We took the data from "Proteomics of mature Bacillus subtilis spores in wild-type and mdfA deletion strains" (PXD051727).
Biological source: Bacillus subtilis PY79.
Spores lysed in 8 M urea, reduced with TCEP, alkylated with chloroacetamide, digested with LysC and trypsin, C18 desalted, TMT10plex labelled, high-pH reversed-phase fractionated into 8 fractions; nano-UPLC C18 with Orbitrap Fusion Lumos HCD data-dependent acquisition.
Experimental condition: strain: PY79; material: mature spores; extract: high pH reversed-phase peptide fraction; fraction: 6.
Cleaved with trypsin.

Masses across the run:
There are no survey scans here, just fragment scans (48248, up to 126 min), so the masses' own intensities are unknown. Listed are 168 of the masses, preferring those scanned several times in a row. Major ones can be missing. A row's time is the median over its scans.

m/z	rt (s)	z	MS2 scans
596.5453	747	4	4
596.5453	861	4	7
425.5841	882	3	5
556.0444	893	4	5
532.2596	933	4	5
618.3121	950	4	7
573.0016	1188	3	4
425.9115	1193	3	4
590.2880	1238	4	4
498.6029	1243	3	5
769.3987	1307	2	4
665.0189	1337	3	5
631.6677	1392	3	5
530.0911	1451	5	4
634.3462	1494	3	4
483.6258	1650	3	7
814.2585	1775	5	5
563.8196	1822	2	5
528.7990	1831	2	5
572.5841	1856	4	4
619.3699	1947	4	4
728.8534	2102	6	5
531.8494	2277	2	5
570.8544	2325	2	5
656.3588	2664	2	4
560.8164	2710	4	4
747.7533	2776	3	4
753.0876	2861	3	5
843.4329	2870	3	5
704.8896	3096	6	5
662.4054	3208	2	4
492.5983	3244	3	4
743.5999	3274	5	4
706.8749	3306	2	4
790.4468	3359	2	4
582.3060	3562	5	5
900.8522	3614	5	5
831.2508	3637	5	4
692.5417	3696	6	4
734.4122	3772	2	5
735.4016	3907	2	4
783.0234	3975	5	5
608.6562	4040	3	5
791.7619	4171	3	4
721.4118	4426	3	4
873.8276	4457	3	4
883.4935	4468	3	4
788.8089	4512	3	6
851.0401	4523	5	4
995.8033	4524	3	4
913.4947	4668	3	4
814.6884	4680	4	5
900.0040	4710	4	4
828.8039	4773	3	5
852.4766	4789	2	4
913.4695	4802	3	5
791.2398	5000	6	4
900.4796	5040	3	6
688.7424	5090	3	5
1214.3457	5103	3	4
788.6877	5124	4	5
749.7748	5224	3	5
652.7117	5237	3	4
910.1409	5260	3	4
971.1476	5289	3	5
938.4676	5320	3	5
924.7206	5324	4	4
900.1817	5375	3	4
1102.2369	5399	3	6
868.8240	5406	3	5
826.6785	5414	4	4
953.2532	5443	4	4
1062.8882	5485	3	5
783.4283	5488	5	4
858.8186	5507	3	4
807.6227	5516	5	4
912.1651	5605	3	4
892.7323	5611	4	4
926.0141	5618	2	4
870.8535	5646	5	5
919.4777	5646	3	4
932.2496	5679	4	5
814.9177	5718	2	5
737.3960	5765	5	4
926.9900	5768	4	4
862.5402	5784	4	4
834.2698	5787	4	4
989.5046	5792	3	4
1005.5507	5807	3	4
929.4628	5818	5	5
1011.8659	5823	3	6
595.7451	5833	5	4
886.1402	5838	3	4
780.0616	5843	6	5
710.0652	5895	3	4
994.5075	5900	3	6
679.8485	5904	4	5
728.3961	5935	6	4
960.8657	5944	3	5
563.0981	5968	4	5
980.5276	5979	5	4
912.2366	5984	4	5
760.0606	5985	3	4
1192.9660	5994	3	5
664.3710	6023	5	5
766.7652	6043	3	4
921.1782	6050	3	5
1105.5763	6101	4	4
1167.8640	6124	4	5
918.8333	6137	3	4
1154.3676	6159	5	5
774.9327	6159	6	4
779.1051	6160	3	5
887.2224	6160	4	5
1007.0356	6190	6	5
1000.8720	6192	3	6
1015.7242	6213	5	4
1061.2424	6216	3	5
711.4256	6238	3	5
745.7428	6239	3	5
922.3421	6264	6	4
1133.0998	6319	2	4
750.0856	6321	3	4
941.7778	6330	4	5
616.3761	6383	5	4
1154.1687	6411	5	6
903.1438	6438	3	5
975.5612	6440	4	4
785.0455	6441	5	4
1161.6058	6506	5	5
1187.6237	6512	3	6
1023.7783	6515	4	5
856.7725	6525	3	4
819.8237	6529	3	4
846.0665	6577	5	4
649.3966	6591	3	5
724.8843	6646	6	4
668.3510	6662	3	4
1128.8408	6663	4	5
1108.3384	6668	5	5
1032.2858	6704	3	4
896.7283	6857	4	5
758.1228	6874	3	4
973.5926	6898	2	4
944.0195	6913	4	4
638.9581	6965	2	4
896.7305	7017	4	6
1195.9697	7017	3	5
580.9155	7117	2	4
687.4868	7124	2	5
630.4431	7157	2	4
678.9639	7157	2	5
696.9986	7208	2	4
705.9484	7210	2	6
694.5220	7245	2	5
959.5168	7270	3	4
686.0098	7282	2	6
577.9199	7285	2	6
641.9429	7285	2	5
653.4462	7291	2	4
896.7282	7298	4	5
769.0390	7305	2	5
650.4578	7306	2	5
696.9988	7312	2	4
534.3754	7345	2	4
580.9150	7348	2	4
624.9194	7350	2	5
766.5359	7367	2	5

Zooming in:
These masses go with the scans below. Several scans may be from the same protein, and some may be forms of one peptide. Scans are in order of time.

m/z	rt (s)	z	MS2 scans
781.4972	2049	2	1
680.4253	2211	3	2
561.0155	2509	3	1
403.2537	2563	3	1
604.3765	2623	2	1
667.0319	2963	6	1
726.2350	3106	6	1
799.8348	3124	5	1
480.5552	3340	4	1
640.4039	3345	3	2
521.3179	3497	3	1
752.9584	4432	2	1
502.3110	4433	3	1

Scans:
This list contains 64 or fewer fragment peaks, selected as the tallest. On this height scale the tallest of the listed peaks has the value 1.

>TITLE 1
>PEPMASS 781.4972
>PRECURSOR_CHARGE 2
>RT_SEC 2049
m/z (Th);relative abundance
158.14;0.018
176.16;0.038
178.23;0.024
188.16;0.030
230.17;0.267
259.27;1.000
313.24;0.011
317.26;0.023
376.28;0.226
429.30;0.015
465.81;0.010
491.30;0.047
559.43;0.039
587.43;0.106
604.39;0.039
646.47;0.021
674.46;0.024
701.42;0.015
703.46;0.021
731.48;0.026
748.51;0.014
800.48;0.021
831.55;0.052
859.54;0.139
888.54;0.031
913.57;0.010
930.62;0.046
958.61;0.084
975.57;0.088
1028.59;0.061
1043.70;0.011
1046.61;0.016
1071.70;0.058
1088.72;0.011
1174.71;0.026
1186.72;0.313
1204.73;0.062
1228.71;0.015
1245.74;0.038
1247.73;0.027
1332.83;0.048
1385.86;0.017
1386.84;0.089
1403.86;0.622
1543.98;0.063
Peptide call: [TMT6plex]-K[TMT6plex]SGQVLDK[TMT6plex]
Reliability: very high, 99%
Annotated peaks:
whole tag: 230.17
y1+: 376.28
y2+: 491.30
a1+: 559.43
b1+: 587.43
y3+: 604.39
a2+: 646.47
b2+: 674.46
y4+: 703.46
b3+: 731.48
a4+: 831.55
b4+: 859.54
y6+: 888.54
a5+: 930.62
b5+: 958.61
y7+: 975.57
a6+: 1043.70
b6+: 1071.70
b7+: 1186.72

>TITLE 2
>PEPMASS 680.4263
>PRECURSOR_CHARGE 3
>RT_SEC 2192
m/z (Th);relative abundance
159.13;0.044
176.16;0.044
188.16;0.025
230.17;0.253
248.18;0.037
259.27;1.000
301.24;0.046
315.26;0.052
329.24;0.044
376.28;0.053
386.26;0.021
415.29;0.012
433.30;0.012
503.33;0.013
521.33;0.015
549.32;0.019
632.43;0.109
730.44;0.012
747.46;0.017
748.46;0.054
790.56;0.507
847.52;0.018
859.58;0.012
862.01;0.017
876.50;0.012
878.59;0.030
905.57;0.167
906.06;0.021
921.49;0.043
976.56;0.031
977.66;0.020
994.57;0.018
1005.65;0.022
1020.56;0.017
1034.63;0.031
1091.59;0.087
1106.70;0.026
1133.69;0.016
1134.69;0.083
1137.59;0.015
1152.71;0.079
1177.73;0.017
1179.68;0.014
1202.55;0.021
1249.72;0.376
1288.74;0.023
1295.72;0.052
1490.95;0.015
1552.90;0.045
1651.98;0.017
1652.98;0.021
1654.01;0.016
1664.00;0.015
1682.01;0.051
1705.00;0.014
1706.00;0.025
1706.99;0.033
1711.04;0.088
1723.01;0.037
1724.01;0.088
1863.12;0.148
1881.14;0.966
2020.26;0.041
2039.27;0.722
Peptide call: [TMT6plex]-VGYK[TMT6plex]VEDGK[TMT6plex]K[TMT6plex]
Reliability: very high, 98%
Annotated peaks:
whole tag: 230.17
a1+: 301.24
b1+: 329.24
y1+: 376.28
b2+: 386.26
b5++: 503.33
a3+: 521.33
b3+: 549.32
y3+: 790.56
a5+: 977.66
b5+: 1005.65
y5+: 1034.63
a6+: 1106.70
y6+: 1133.69
b6+: 1134.69
b7+: 1249.72
b8-H2O+: 1288.74
y7+: 1490.95
y8+: 1654.01
b9+: 1664.00
y9+: 1711.04
precursor+: 2039.27

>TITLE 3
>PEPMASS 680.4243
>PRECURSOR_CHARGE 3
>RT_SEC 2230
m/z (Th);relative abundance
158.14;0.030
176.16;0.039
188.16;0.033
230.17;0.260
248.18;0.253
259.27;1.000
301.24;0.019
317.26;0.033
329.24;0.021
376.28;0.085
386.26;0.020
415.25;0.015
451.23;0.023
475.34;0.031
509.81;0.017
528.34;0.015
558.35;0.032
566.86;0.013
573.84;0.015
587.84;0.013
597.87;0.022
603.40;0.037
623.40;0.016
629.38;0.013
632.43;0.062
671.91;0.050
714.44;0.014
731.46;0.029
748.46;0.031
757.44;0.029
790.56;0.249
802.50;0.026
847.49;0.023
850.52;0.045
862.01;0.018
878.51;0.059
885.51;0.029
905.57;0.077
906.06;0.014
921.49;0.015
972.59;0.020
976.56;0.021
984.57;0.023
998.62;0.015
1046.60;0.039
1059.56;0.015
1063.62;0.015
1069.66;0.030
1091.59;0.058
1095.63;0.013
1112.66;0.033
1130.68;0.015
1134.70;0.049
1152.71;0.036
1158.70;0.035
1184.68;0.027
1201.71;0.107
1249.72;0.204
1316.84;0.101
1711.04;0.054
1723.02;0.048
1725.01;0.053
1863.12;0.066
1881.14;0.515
Same precursor as scan 2. Recurring here: that scan's b1+, b2+, b6+, b7+, y1+, y3+ and y9+.
Peptide call: [TMT6plex]-VGYK[TMT6plex]VEDGK[TMT6plex]K[TMT6plex]
Reliability: very high, 99%
Annotated peaks:
whole tag: 230.17
a1+: 301.24
b1+: 329.24
y1+: 376.28
b2+: 386.26
y6-H2O++: 558.35
y3+: 790.56
b6+: 1134.70
b7+: 1249.72
y9+: 1711.04

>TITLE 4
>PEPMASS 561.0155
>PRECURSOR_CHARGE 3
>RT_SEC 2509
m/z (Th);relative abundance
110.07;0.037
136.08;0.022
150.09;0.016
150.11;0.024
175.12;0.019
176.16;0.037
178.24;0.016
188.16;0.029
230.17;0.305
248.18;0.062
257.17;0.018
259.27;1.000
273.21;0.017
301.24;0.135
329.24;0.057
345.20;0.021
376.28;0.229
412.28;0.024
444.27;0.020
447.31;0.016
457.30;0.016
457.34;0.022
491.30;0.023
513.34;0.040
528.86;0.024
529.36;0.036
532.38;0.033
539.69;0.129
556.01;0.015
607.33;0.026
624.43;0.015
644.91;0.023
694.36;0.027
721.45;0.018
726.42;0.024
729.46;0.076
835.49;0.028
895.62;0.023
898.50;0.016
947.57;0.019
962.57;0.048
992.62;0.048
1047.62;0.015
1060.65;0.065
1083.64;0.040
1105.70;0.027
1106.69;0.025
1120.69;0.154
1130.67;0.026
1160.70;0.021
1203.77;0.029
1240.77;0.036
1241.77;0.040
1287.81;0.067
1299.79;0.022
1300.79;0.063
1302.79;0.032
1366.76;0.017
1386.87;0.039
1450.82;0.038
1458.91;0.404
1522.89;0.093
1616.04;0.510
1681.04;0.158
Peptide call: [TMT6plex]-VM[Oxidation]VISGK[TMT6plex]DK[TMT6plex] via the M+1 peak
Reliability: moderate, 70%
Alternatives: anything else (very low, 30%)
Annotated peaks:
whole tag: 230.17
a1+: 301.24
b1+: 329.24
y1+: 376.28
b2-CH4SO+: 412.28
y2+: 491.30
b4-CH4SO+: 624.43
y5+: 992.62
y6+: 1105.70
b8-CH4SO+: 1240.77
b8-CH4SO+ isotope: 1241.77
y8-CH4SO+: 1287.81

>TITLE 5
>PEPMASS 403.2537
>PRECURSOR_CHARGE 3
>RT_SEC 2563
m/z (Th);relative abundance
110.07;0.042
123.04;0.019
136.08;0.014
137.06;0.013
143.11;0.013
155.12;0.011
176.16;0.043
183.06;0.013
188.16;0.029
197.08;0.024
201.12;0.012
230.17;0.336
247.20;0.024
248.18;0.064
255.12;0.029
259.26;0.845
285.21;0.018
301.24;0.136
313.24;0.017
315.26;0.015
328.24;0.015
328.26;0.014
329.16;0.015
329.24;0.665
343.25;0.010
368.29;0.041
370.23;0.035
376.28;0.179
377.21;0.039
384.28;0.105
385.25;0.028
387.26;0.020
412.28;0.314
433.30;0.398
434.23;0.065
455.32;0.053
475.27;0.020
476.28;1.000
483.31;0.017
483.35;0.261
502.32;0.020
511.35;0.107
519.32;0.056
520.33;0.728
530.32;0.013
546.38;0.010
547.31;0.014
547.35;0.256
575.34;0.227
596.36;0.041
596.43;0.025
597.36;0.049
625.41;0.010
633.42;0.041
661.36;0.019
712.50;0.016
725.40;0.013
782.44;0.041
Peptide call: [TMT6plex]-VM[Oxidation]VISGK[TMT6plex]
Reliability: very high, 99%
Annotated peaks:
internal-IS: 201.12
whole tag: 230.17
a1+: 301.24
b1+: 329.24
y1+: 376.28
b2-CH4SO+: 412.28
y2+: 433.30
b2+: 476.28
y3-H2O+: 502.32
b3-CH4SO+: 511.35
y3+: 520.33
a3+: 547.35
b3+: 575.34
y4+: 633.42

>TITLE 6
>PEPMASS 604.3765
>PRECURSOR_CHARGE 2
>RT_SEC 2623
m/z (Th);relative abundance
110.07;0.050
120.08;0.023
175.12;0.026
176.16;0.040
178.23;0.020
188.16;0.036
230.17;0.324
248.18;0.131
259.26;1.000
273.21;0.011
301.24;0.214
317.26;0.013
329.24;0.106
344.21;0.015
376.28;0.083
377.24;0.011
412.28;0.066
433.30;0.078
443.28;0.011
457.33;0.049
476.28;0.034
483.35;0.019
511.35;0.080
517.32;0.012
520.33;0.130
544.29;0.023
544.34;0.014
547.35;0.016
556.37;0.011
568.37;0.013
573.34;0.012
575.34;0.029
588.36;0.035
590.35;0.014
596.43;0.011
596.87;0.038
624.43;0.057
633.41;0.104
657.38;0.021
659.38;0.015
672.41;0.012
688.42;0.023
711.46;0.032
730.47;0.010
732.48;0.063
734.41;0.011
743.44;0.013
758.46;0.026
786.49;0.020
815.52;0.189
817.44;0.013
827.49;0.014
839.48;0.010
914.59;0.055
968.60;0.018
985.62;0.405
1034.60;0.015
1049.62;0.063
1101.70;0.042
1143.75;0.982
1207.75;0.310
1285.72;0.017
Same neutral mass as scan 5, at another charge. Recurring here: scan 5's b1+, b2+, b3+, y1+, y2+, y3+ and y4+.
Peptide call: [TMT6plex]-VM[Oxidation]VISGK[TMT6plex]
Reliability: very high, 99%
Annotated peaks:
whole tag: 230.17
a1+: 301.24
b1+: 329.24
y1+: 376.28
b2-CH4SO+: 412.28
y2+: 433.30
b2+: 476.28
b3-CH4SO+: 511.35
y3+: 520.33
a3+: 547.35
b3+: 575.34
b4-CH4SO+: 624.43
y4+: 633.41
b4+: 688.42
b5-CH4SO+: 711.46
y5+: 732.48
y6-CH4SO+: 815.52
precursor+: 1207.75

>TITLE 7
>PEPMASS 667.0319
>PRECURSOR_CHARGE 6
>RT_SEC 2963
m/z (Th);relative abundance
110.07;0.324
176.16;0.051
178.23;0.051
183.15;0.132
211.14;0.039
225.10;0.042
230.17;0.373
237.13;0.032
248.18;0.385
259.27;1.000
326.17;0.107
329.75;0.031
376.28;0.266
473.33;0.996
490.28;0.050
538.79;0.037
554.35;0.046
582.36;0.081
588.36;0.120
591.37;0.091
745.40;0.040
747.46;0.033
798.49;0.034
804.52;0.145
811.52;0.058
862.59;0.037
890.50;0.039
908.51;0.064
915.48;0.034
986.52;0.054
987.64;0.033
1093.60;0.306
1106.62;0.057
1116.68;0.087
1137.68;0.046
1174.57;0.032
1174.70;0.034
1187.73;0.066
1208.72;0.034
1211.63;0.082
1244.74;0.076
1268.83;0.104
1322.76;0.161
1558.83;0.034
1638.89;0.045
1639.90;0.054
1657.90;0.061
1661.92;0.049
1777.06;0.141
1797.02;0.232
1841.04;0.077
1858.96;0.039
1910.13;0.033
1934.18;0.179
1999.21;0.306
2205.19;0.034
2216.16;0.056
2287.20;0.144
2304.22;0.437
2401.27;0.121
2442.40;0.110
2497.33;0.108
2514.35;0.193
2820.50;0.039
Peptide call: [TMT6plex]-HSK[TMT6plex]PTQANPQGGISNQEAPIHVSNVM[Oxidation]PLDPK[TMT6plex] via the M+2 peak
Reliability: high, 85%
Alternatives: anything else (very low, 15%)
Annotated peaks:
imm H: 110.07
whole tag: 230.17
internal-PLD: 326.17
y1+: 376.28
y2+: 473.33
y3+: 588.36
y5+: 798.49
b3+: 811.52
b6+: 1137.68
b7+: 1208.72
b8+: 1322.76
b12+: 1661.92
b17-NH3+: 2216.16
b18-NH3+: 2287.20
b18+: 2304.22
b19+: 2401.27
b20-NH3+: 2497.33
b20+: 2514.35
b23-NH3+: 2820.50

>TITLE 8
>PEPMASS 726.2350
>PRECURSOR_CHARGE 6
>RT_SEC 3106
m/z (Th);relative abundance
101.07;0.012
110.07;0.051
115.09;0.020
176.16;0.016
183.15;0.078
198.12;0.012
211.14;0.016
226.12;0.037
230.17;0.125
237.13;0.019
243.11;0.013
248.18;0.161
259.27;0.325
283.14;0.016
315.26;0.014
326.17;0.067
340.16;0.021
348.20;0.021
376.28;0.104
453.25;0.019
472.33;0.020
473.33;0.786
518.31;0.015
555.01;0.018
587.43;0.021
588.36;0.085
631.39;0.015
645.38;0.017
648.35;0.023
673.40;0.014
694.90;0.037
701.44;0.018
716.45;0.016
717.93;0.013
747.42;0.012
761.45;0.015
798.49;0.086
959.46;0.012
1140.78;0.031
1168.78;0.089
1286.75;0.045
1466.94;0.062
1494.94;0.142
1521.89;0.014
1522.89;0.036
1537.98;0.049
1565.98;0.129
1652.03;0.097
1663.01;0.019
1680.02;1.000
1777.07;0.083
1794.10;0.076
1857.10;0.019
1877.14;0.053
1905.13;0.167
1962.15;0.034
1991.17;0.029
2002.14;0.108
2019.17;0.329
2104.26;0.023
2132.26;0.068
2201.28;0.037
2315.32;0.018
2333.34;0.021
Peptide call: [TMT6plex]-K[TMT6plex]HSK[TMT6plex]PTQANPQGGISNQEAPIHVSNVM[Oxidation]PLDPK[TMT6plex]
Reliability: high, 90%
Annotated peaks:
imm Q: 101.07
imm H: 110.07
internal-PI-CO: 183.15
internal-PQ-CO: 198.12
internal-PI: 211.14
internal-PQ: 226.12
whole tag: 230.17
internal-HV: 237.13
internal-NQ: 243.11
internal-ANP: 283.14
internal-PLD: 326.17
internal-NPQ: 340.16
internal-PIH: 348.20
y1+: 376.28
internal-PQGGI: 453.25
y2+: 473.33
b1+: 587.43
y3+: 588.36
internal-PIHVSN: 648.35
y4+: 701.44
y5+: 798.49
a4+: 1140.78
b4+: 1168.78
a7+: 1466.94
b7+: 1494.94
a8+: 1537.98
b8+: 1565.98
a9+: 1652.03
b9-NH3+: 1663.01
b9+: 1680.02
b10+: 1777.07
a11+: 1877.14
b11+: 1905.13
b12+: 1962.15
a13+: 1991.17
b13-NH3+: 2002.14
b13+: 2019.17
a14+: 2104.26
b14+: 2132.26
b15-H2O+: 2201.28
b16-H2O+: 2315.32
b16+: 2333.34

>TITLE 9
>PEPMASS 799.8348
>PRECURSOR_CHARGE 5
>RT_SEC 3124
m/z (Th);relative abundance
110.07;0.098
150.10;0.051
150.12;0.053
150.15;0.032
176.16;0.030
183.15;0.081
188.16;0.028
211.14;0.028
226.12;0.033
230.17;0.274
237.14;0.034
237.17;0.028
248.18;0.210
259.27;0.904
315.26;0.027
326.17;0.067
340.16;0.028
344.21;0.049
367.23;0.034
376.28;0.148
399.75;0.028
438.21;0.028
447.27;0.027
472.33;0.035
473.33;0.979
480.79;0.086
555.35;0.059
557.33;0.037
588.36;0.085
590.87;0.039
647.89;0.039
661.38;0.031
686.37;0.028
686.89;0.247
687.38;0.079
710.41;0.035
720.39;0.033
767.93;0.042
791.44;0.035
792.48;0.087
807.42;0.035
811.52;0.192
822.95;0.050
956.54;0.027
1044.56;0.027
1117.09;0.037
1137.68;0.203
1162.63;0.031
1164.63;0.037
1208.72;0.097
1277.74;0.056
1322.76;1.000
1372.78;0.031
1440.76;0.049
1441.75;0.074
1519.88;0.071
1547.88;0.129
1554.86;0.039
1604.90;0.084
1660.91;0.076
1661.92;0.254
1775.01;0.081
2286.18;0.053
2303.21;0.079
Relative to scan 8, the neutral mass is about 357.23 Da lighter. Recurring here: that scan's y1+, y2+ and y3+. Moved by the same mass: that scan's b9+ to 1322.76 (b8+ here), b11+ to 1547.88 (b10+ here), b12+ to 1604.90 (b11+ here), b13+ to 1661.92 (b12+ here), b14+ to 1775.01 (b13+ here).
Peptide call: [TMT6plex]-HSK[TMT6plex]PTQANPQGGISNQEAPIHVSNVM[Oxidation]PLDPK[TMT6plex]
Reliability: very high, 99%
Annotated peaks:
imm H: 110.07
internal-PI-CO: 183.15
internal-PI: 211.14
internal-PQ: 226.12
whole tag: 230.17
internal-HV: 237.14
y2++: 237.17
internal-PLD: 326.17
internal-NPQ: 340.16
b1+: 367.23
y1+: 376.28
y5++: 399.75
internal-HVSN: 438.21
internal-PIHV: 447.27
y2+: 473.33
y3+: 588.36
b9++: 710.41
b3+: 811.52
b12-NH3++: 822.95
b17++: 1117.09
b6+: 1137.68
b7+: 1208.72
b8+: 1322.76
a10+: 1519.88
b10+: 1547.88
b11+: 1604.90
b12+: 1661.92
b13+: 1775.01

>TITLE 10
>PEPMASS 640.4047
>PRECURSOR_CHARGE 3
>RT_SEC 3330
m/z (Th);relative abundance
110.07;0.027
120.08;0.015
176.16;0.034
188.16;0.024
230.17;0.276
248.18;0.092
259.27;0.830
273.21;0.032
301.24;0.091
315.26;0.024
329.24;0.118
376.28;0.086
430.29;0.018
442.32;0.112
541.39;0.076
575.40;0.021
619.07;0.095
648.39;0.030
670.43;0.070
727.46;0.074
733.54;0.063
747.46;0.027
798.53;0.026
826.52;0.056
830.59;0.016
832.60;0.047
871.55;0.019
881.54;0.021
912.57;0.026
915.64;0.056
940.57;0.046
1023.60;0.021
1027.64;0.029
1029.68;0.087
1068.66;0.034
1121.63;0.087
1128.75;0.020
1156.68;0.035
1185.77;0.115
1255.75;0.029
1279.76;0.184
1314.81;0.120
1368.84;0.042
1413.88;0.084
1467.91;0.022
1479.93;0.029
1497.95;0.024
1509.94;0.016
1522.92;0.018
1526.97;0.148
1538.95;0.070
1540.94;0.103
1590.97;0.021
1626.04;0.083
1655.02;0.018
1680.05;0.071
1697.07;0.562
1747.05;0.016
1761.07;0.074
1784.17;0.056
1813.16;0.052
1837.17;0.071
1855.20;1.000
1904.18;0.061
Peptide call: [TMT6plex]-VLVEGVNM[Oxidation]VK[TMT6plex]K[TMT6plex]
Reliability: high, 90%
Annotated peaks:
whole tag: 230.17
a1+: 301.24
b1+: 329.24
y1+: 376.28
b2+: 442.32
b3+: 541.39
precursor-CH4SO+++: 619.07
b4+: 670.43
b5+: 727.46
y2+: 733.54
a6+: 798.53
b6+: 826.52
y3+: 832.60
a7+: 912.57
y4-CH4SO+: 915.64
b7+: 940.57
b8-CH4SO+: 1023.60
y5-CH4SO+: 1029.68
y6-CH4SO+: 1128.75
y7-CH4SO+: 1185.77
y8-CH4SO+: 1314.81
y9-CH4SO+: 1413.88
b10-CH4SO+: 1479.93
y10-CH4SO+: 1526.97
y10+: 1590.97

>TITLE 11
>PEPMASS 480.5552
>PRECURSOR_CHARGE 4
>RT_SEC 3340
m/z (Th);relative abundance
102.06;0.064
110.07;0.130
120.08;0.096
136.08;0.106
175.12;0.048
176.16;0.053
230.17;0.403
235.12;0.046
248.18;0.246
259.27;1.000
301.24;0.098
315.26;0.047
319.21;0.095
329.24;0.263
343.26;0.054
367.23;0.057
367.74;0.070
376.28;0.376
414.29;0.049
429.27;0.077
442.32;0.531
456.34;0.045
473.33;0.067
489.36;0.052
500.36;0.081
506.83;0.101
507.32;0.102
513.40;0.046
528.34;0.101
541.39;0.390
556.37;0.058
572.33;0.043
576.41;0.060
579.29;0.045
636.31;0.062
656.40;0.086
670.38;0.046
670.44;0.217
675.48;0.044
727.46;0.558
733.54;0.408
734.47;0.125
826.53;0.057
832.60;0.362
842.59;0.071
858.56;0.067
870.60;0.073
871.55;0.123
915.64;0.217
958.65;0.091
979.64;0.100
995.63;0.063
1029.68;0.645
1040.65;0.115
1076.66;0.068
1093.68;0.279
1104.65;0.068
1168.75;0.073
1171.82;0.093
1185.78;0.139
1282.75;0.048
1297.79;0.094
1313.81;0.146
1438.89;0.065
Same neutral mass as scan 10, at another charge and at about the same time. Recurring here: that scan's b2+, b3+, b4+, b5+, b6+, y1+, y2+ and y3+.
Peptide call: [TMT6plex]-VLVEGVNM[Oxidation]VK[TMT6plex]K[TMT6plex]
Reliability: very high, 99%
Annotated peaks:
imm E: 102.06
whole tag: 230.17
a1+: 301.24
b1+: 329.24
y1+: 376.28
b2+: 442.32
a3+: 513.40
b3+: 541.39
b4+: 670.44
b5+: 727.46
y2+: 733.54
b6+: 826.53
y3+: 832.60
y4-CH4SO+: 915.64
y4+: 979.64
y5-CH4SO+: 1029.68
y5-NH3+: 1076.66
y5+: 1093.68
y7-CH4SO+: 1185.78

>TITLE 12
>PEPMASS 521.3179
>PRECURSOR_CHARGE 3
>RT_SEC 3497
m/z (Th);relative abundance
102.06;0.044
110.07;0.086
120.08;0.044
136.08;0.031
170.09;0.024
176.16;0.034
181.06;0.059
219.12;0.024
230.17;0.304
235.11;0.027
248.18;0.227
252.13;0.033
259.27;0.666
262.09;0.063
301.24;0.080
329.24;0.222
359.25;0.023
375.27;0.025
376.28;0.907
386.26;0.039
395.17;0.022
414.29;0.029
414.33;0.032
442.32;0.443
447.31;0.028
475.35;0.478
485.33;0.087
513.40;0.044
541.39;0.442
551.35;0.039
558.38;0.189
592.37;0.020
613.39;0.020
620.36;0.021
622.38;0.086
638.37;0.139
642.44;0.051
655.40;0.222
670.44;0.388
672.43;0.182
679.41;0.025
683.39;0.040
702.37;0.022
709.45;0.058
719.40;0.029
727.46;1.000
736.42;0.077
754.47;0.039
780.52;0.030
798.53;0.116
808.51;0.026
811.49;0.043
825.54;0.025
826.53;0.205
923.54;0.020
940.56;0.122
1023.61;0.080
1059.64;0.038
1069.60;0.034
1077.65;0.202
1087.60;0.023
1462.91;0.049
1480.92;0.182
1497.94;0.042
Compared with scan 11, the neutral mass is about 357.26 Da lighter. Shared peaks include scan 11's b1+, b2+, b3+, b4+, b5+, b6+ and y1+. Shifted by that mass: that scan's y3+ to 475.35 (y2+ here), y4+ to 622.38 (y3+ here), y5+ to 736.42 (y4+ here).
Peptide call: [TMT6plex]-VLVEGVNM[Oxidation]VK[TMT6plex]
Reliability: very high, 99%
Annotated peaks:
imm E: 102.06
whole tag: 230.17
internal-NM[Oxidation]: 262.09
a1+: 301.24
b1+: 329.24
y1-NH3+: 359.25
y1+: 376.28
a2+: 414.33
b2+: 442.32
y2+: 475.35
a3+: 513.40
b3+: 541.39
y3-CH4SO+: 558.38
y3+: 622.38
a4+: 642.44
b4+: 670.44
y4-CH4SO+: 672.43
b5-H2O+: 709.45
y4-NH3+: 719.40
b5+: 727.46
y4+: 736.42
a6+: 798.53
b6-H2O+: 808.51
b6+: 826.53
b7-NH3+: 923.54
b7+: 940.56
b8-CH4SO+: 1023.61
b8-H2O+: 1069.60
b8+: 1087.60

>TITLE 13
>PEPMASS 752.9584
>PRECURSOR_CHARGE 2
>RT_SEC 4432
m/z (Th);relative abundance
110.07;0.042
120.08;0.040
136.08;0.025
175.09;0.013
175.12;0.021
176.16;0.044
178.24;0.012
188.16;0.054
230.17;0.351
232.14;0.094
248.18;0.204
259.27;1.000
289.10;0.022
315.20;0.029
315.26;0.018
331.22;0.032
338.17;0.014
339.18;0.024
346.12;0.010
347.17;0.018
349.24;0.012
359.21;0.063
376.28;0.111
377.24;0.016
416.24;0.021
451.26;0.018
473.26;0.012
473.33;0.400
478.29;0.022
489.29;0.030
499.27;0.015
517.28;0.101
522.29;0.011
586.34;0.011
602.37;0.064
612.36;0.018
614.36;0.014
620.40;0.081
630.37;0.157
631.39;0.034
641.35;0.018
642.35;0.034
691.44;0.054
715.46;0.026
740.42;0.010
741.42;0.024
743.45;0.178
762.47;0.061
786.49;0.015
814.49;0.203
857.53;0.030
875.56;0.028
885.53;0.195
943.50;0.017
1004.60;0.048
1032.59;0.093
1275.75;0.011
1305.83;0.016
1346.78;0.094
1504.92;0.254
Peptide call: [TMT6plex]-EGTILAAFPK[TMT6plex]
Reliability: very high, 99%
Annotated peaks:
imm F: 120.08
whole tag: 230.17
a1+: 331.22
b1+: 359.21
y1+: 376.28
b2+: 416.24
y2+: 473.33
a3+: 489.29
b3-H2O+: 499.27
b3+: 517.28
a4+: 602.37
b4-H2O+: 612.36
y3+: 620.40
b4+: 630.37
y4+: 691.44
a5+: 715.46
b5+: 743.45
y5+: 762.47
a6+: 786.49
b6+: 814.49
a7+: 857.53
y6+: 875.56
b7+: 885.53
a8+: 1004.60
b8+: 1032.59
precursor+: 1504.92

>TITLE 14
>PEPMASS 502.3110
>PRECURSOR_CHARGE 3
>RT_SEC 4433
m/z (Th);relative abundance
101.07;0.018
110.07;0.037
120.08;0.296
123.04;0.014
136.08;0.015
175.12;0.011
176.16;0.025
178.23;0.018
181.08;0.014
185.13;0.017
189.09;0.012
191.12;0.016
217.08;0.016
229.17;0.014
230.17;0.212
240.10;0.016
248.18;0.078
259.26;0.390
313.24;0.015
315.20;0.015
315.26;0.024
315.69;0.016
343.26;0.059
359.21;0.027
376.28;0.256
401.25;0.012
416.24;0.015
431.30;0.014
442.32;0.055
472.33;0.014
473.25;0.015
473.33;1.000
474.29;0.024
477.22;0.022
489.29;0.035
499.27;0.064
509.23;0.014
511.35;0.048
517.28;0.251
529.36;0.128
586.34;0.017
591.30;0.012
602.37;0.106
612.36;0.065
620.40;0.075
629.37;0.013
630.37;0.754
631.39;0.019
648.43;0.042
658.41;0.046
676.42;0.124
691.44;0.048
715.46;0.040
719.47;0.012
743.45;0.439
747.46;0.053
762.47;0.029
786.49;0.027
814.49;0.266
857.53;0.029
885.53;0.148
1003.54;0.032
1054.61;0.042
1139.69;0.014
Same neutral mass as scan 13, in a different charge state and at about the same time. Shared peaks include that scan's b5+, b6+, b7+, y1+, y2+, y3+, y4+ and y5+.
Peptide call: [TMT6plex]-EGTILAAFPK[TMT6plex]
Reliability: very high, 99%
Annotated peaks:
imm F: 120.08
internal-LA: 185.13
whole tag: 230.17
b1+: 359.21
y1+: 376.28
b2+: 416.24
y2+: 473.33
a3+: 489.29
b3-H2O+: 499.27
b3+: 517.28
a4+: 602.37
b4-H2O+: 612.36
y3+: 620.40
b4+: 630.37
y4+: 691.44
a5+: 715.46
b5+: 743.45
y5+: 762.47
a6+: 786.49
b6+: 814.49
a7+: 857.53
b7+: 885.53

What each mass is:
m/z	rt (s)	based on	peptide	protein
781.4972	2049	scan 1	[TMT6plex]-K[TMT6plex]SGQVLDK[TMT6plex]	rplX
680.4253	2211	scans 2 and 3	[TMT6plex]-VGYK[TMT6plex]VEDGK[TMT6plex]K[TMT6plex]	rplX
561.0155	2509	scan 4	[TMT6plex]-VM[Oxidation]VISGK[TMT6plex]DK[TMT6plex] via the M+1 peak (uncertain)	rplX, if the peptide is right
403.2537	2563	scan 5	[TMT6plex]-VM[Oxidation]VISGK[TMT6plex]	rplX
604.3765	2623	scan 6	[TMT6plex]-VM[Oxidation]VISGK[TMT6plex]	rplX
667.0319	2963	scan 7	[TMT6plex]-HSK[TMT6plex]PTQANPQGGISNQEAPIHVSNVM[Oxidation]PLDPK[TMT6plex] via the M+2 peak	rplX
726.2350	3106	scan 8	[TMT6plex]-K[TMT6plex]HSK[TMT6plex]PTQANPQGGISNQEAPIHVSNVM[Oxidation]PLDPK[TMT6plex]	rplX
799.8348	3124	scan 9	[TMT6plex]-HSK[TMT6plex]PTQANPQGGISNQEAPIHVSNVM[Oxidation]PLDPK[TMT6plex]	rplX
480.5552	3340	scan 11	[TMT6plex]-VLVEGVNM[Oxidation]VK[TMT6plex]K[TMT6plex]	rplX
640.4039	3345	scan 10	[TMT6plex]-VLVEGVNM[Oxidation]VK[TMT6plex]K[TMT6plex]	rplX
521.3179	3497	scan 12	[TMT6plex]-VLVEGVNM[Oxidation]VK[TMT6plex]	rplX
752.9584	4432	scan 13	[TMT6plex]-EGTILAAFPK[TMT6plex]	rplX (or a close relative)
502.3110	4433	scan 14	[TMT6plex]-EGTILAAFPK[TMT6plex]	rplX (or a close relative)

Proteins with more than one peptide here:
- Scans 1, 2, 3, 5, 6, 7, 8, 9, 10, 11, 12, 13 and 14: 8 peptides of Large ribosomal subunit protein uL24 (rplX, P0CI78). These scans cover residues 9-15, 20-29, 33-74, 81-90 and 96-103 of its 103 residues. 1 of the peptides could also come from a close relative. Scan 4 may belong here too.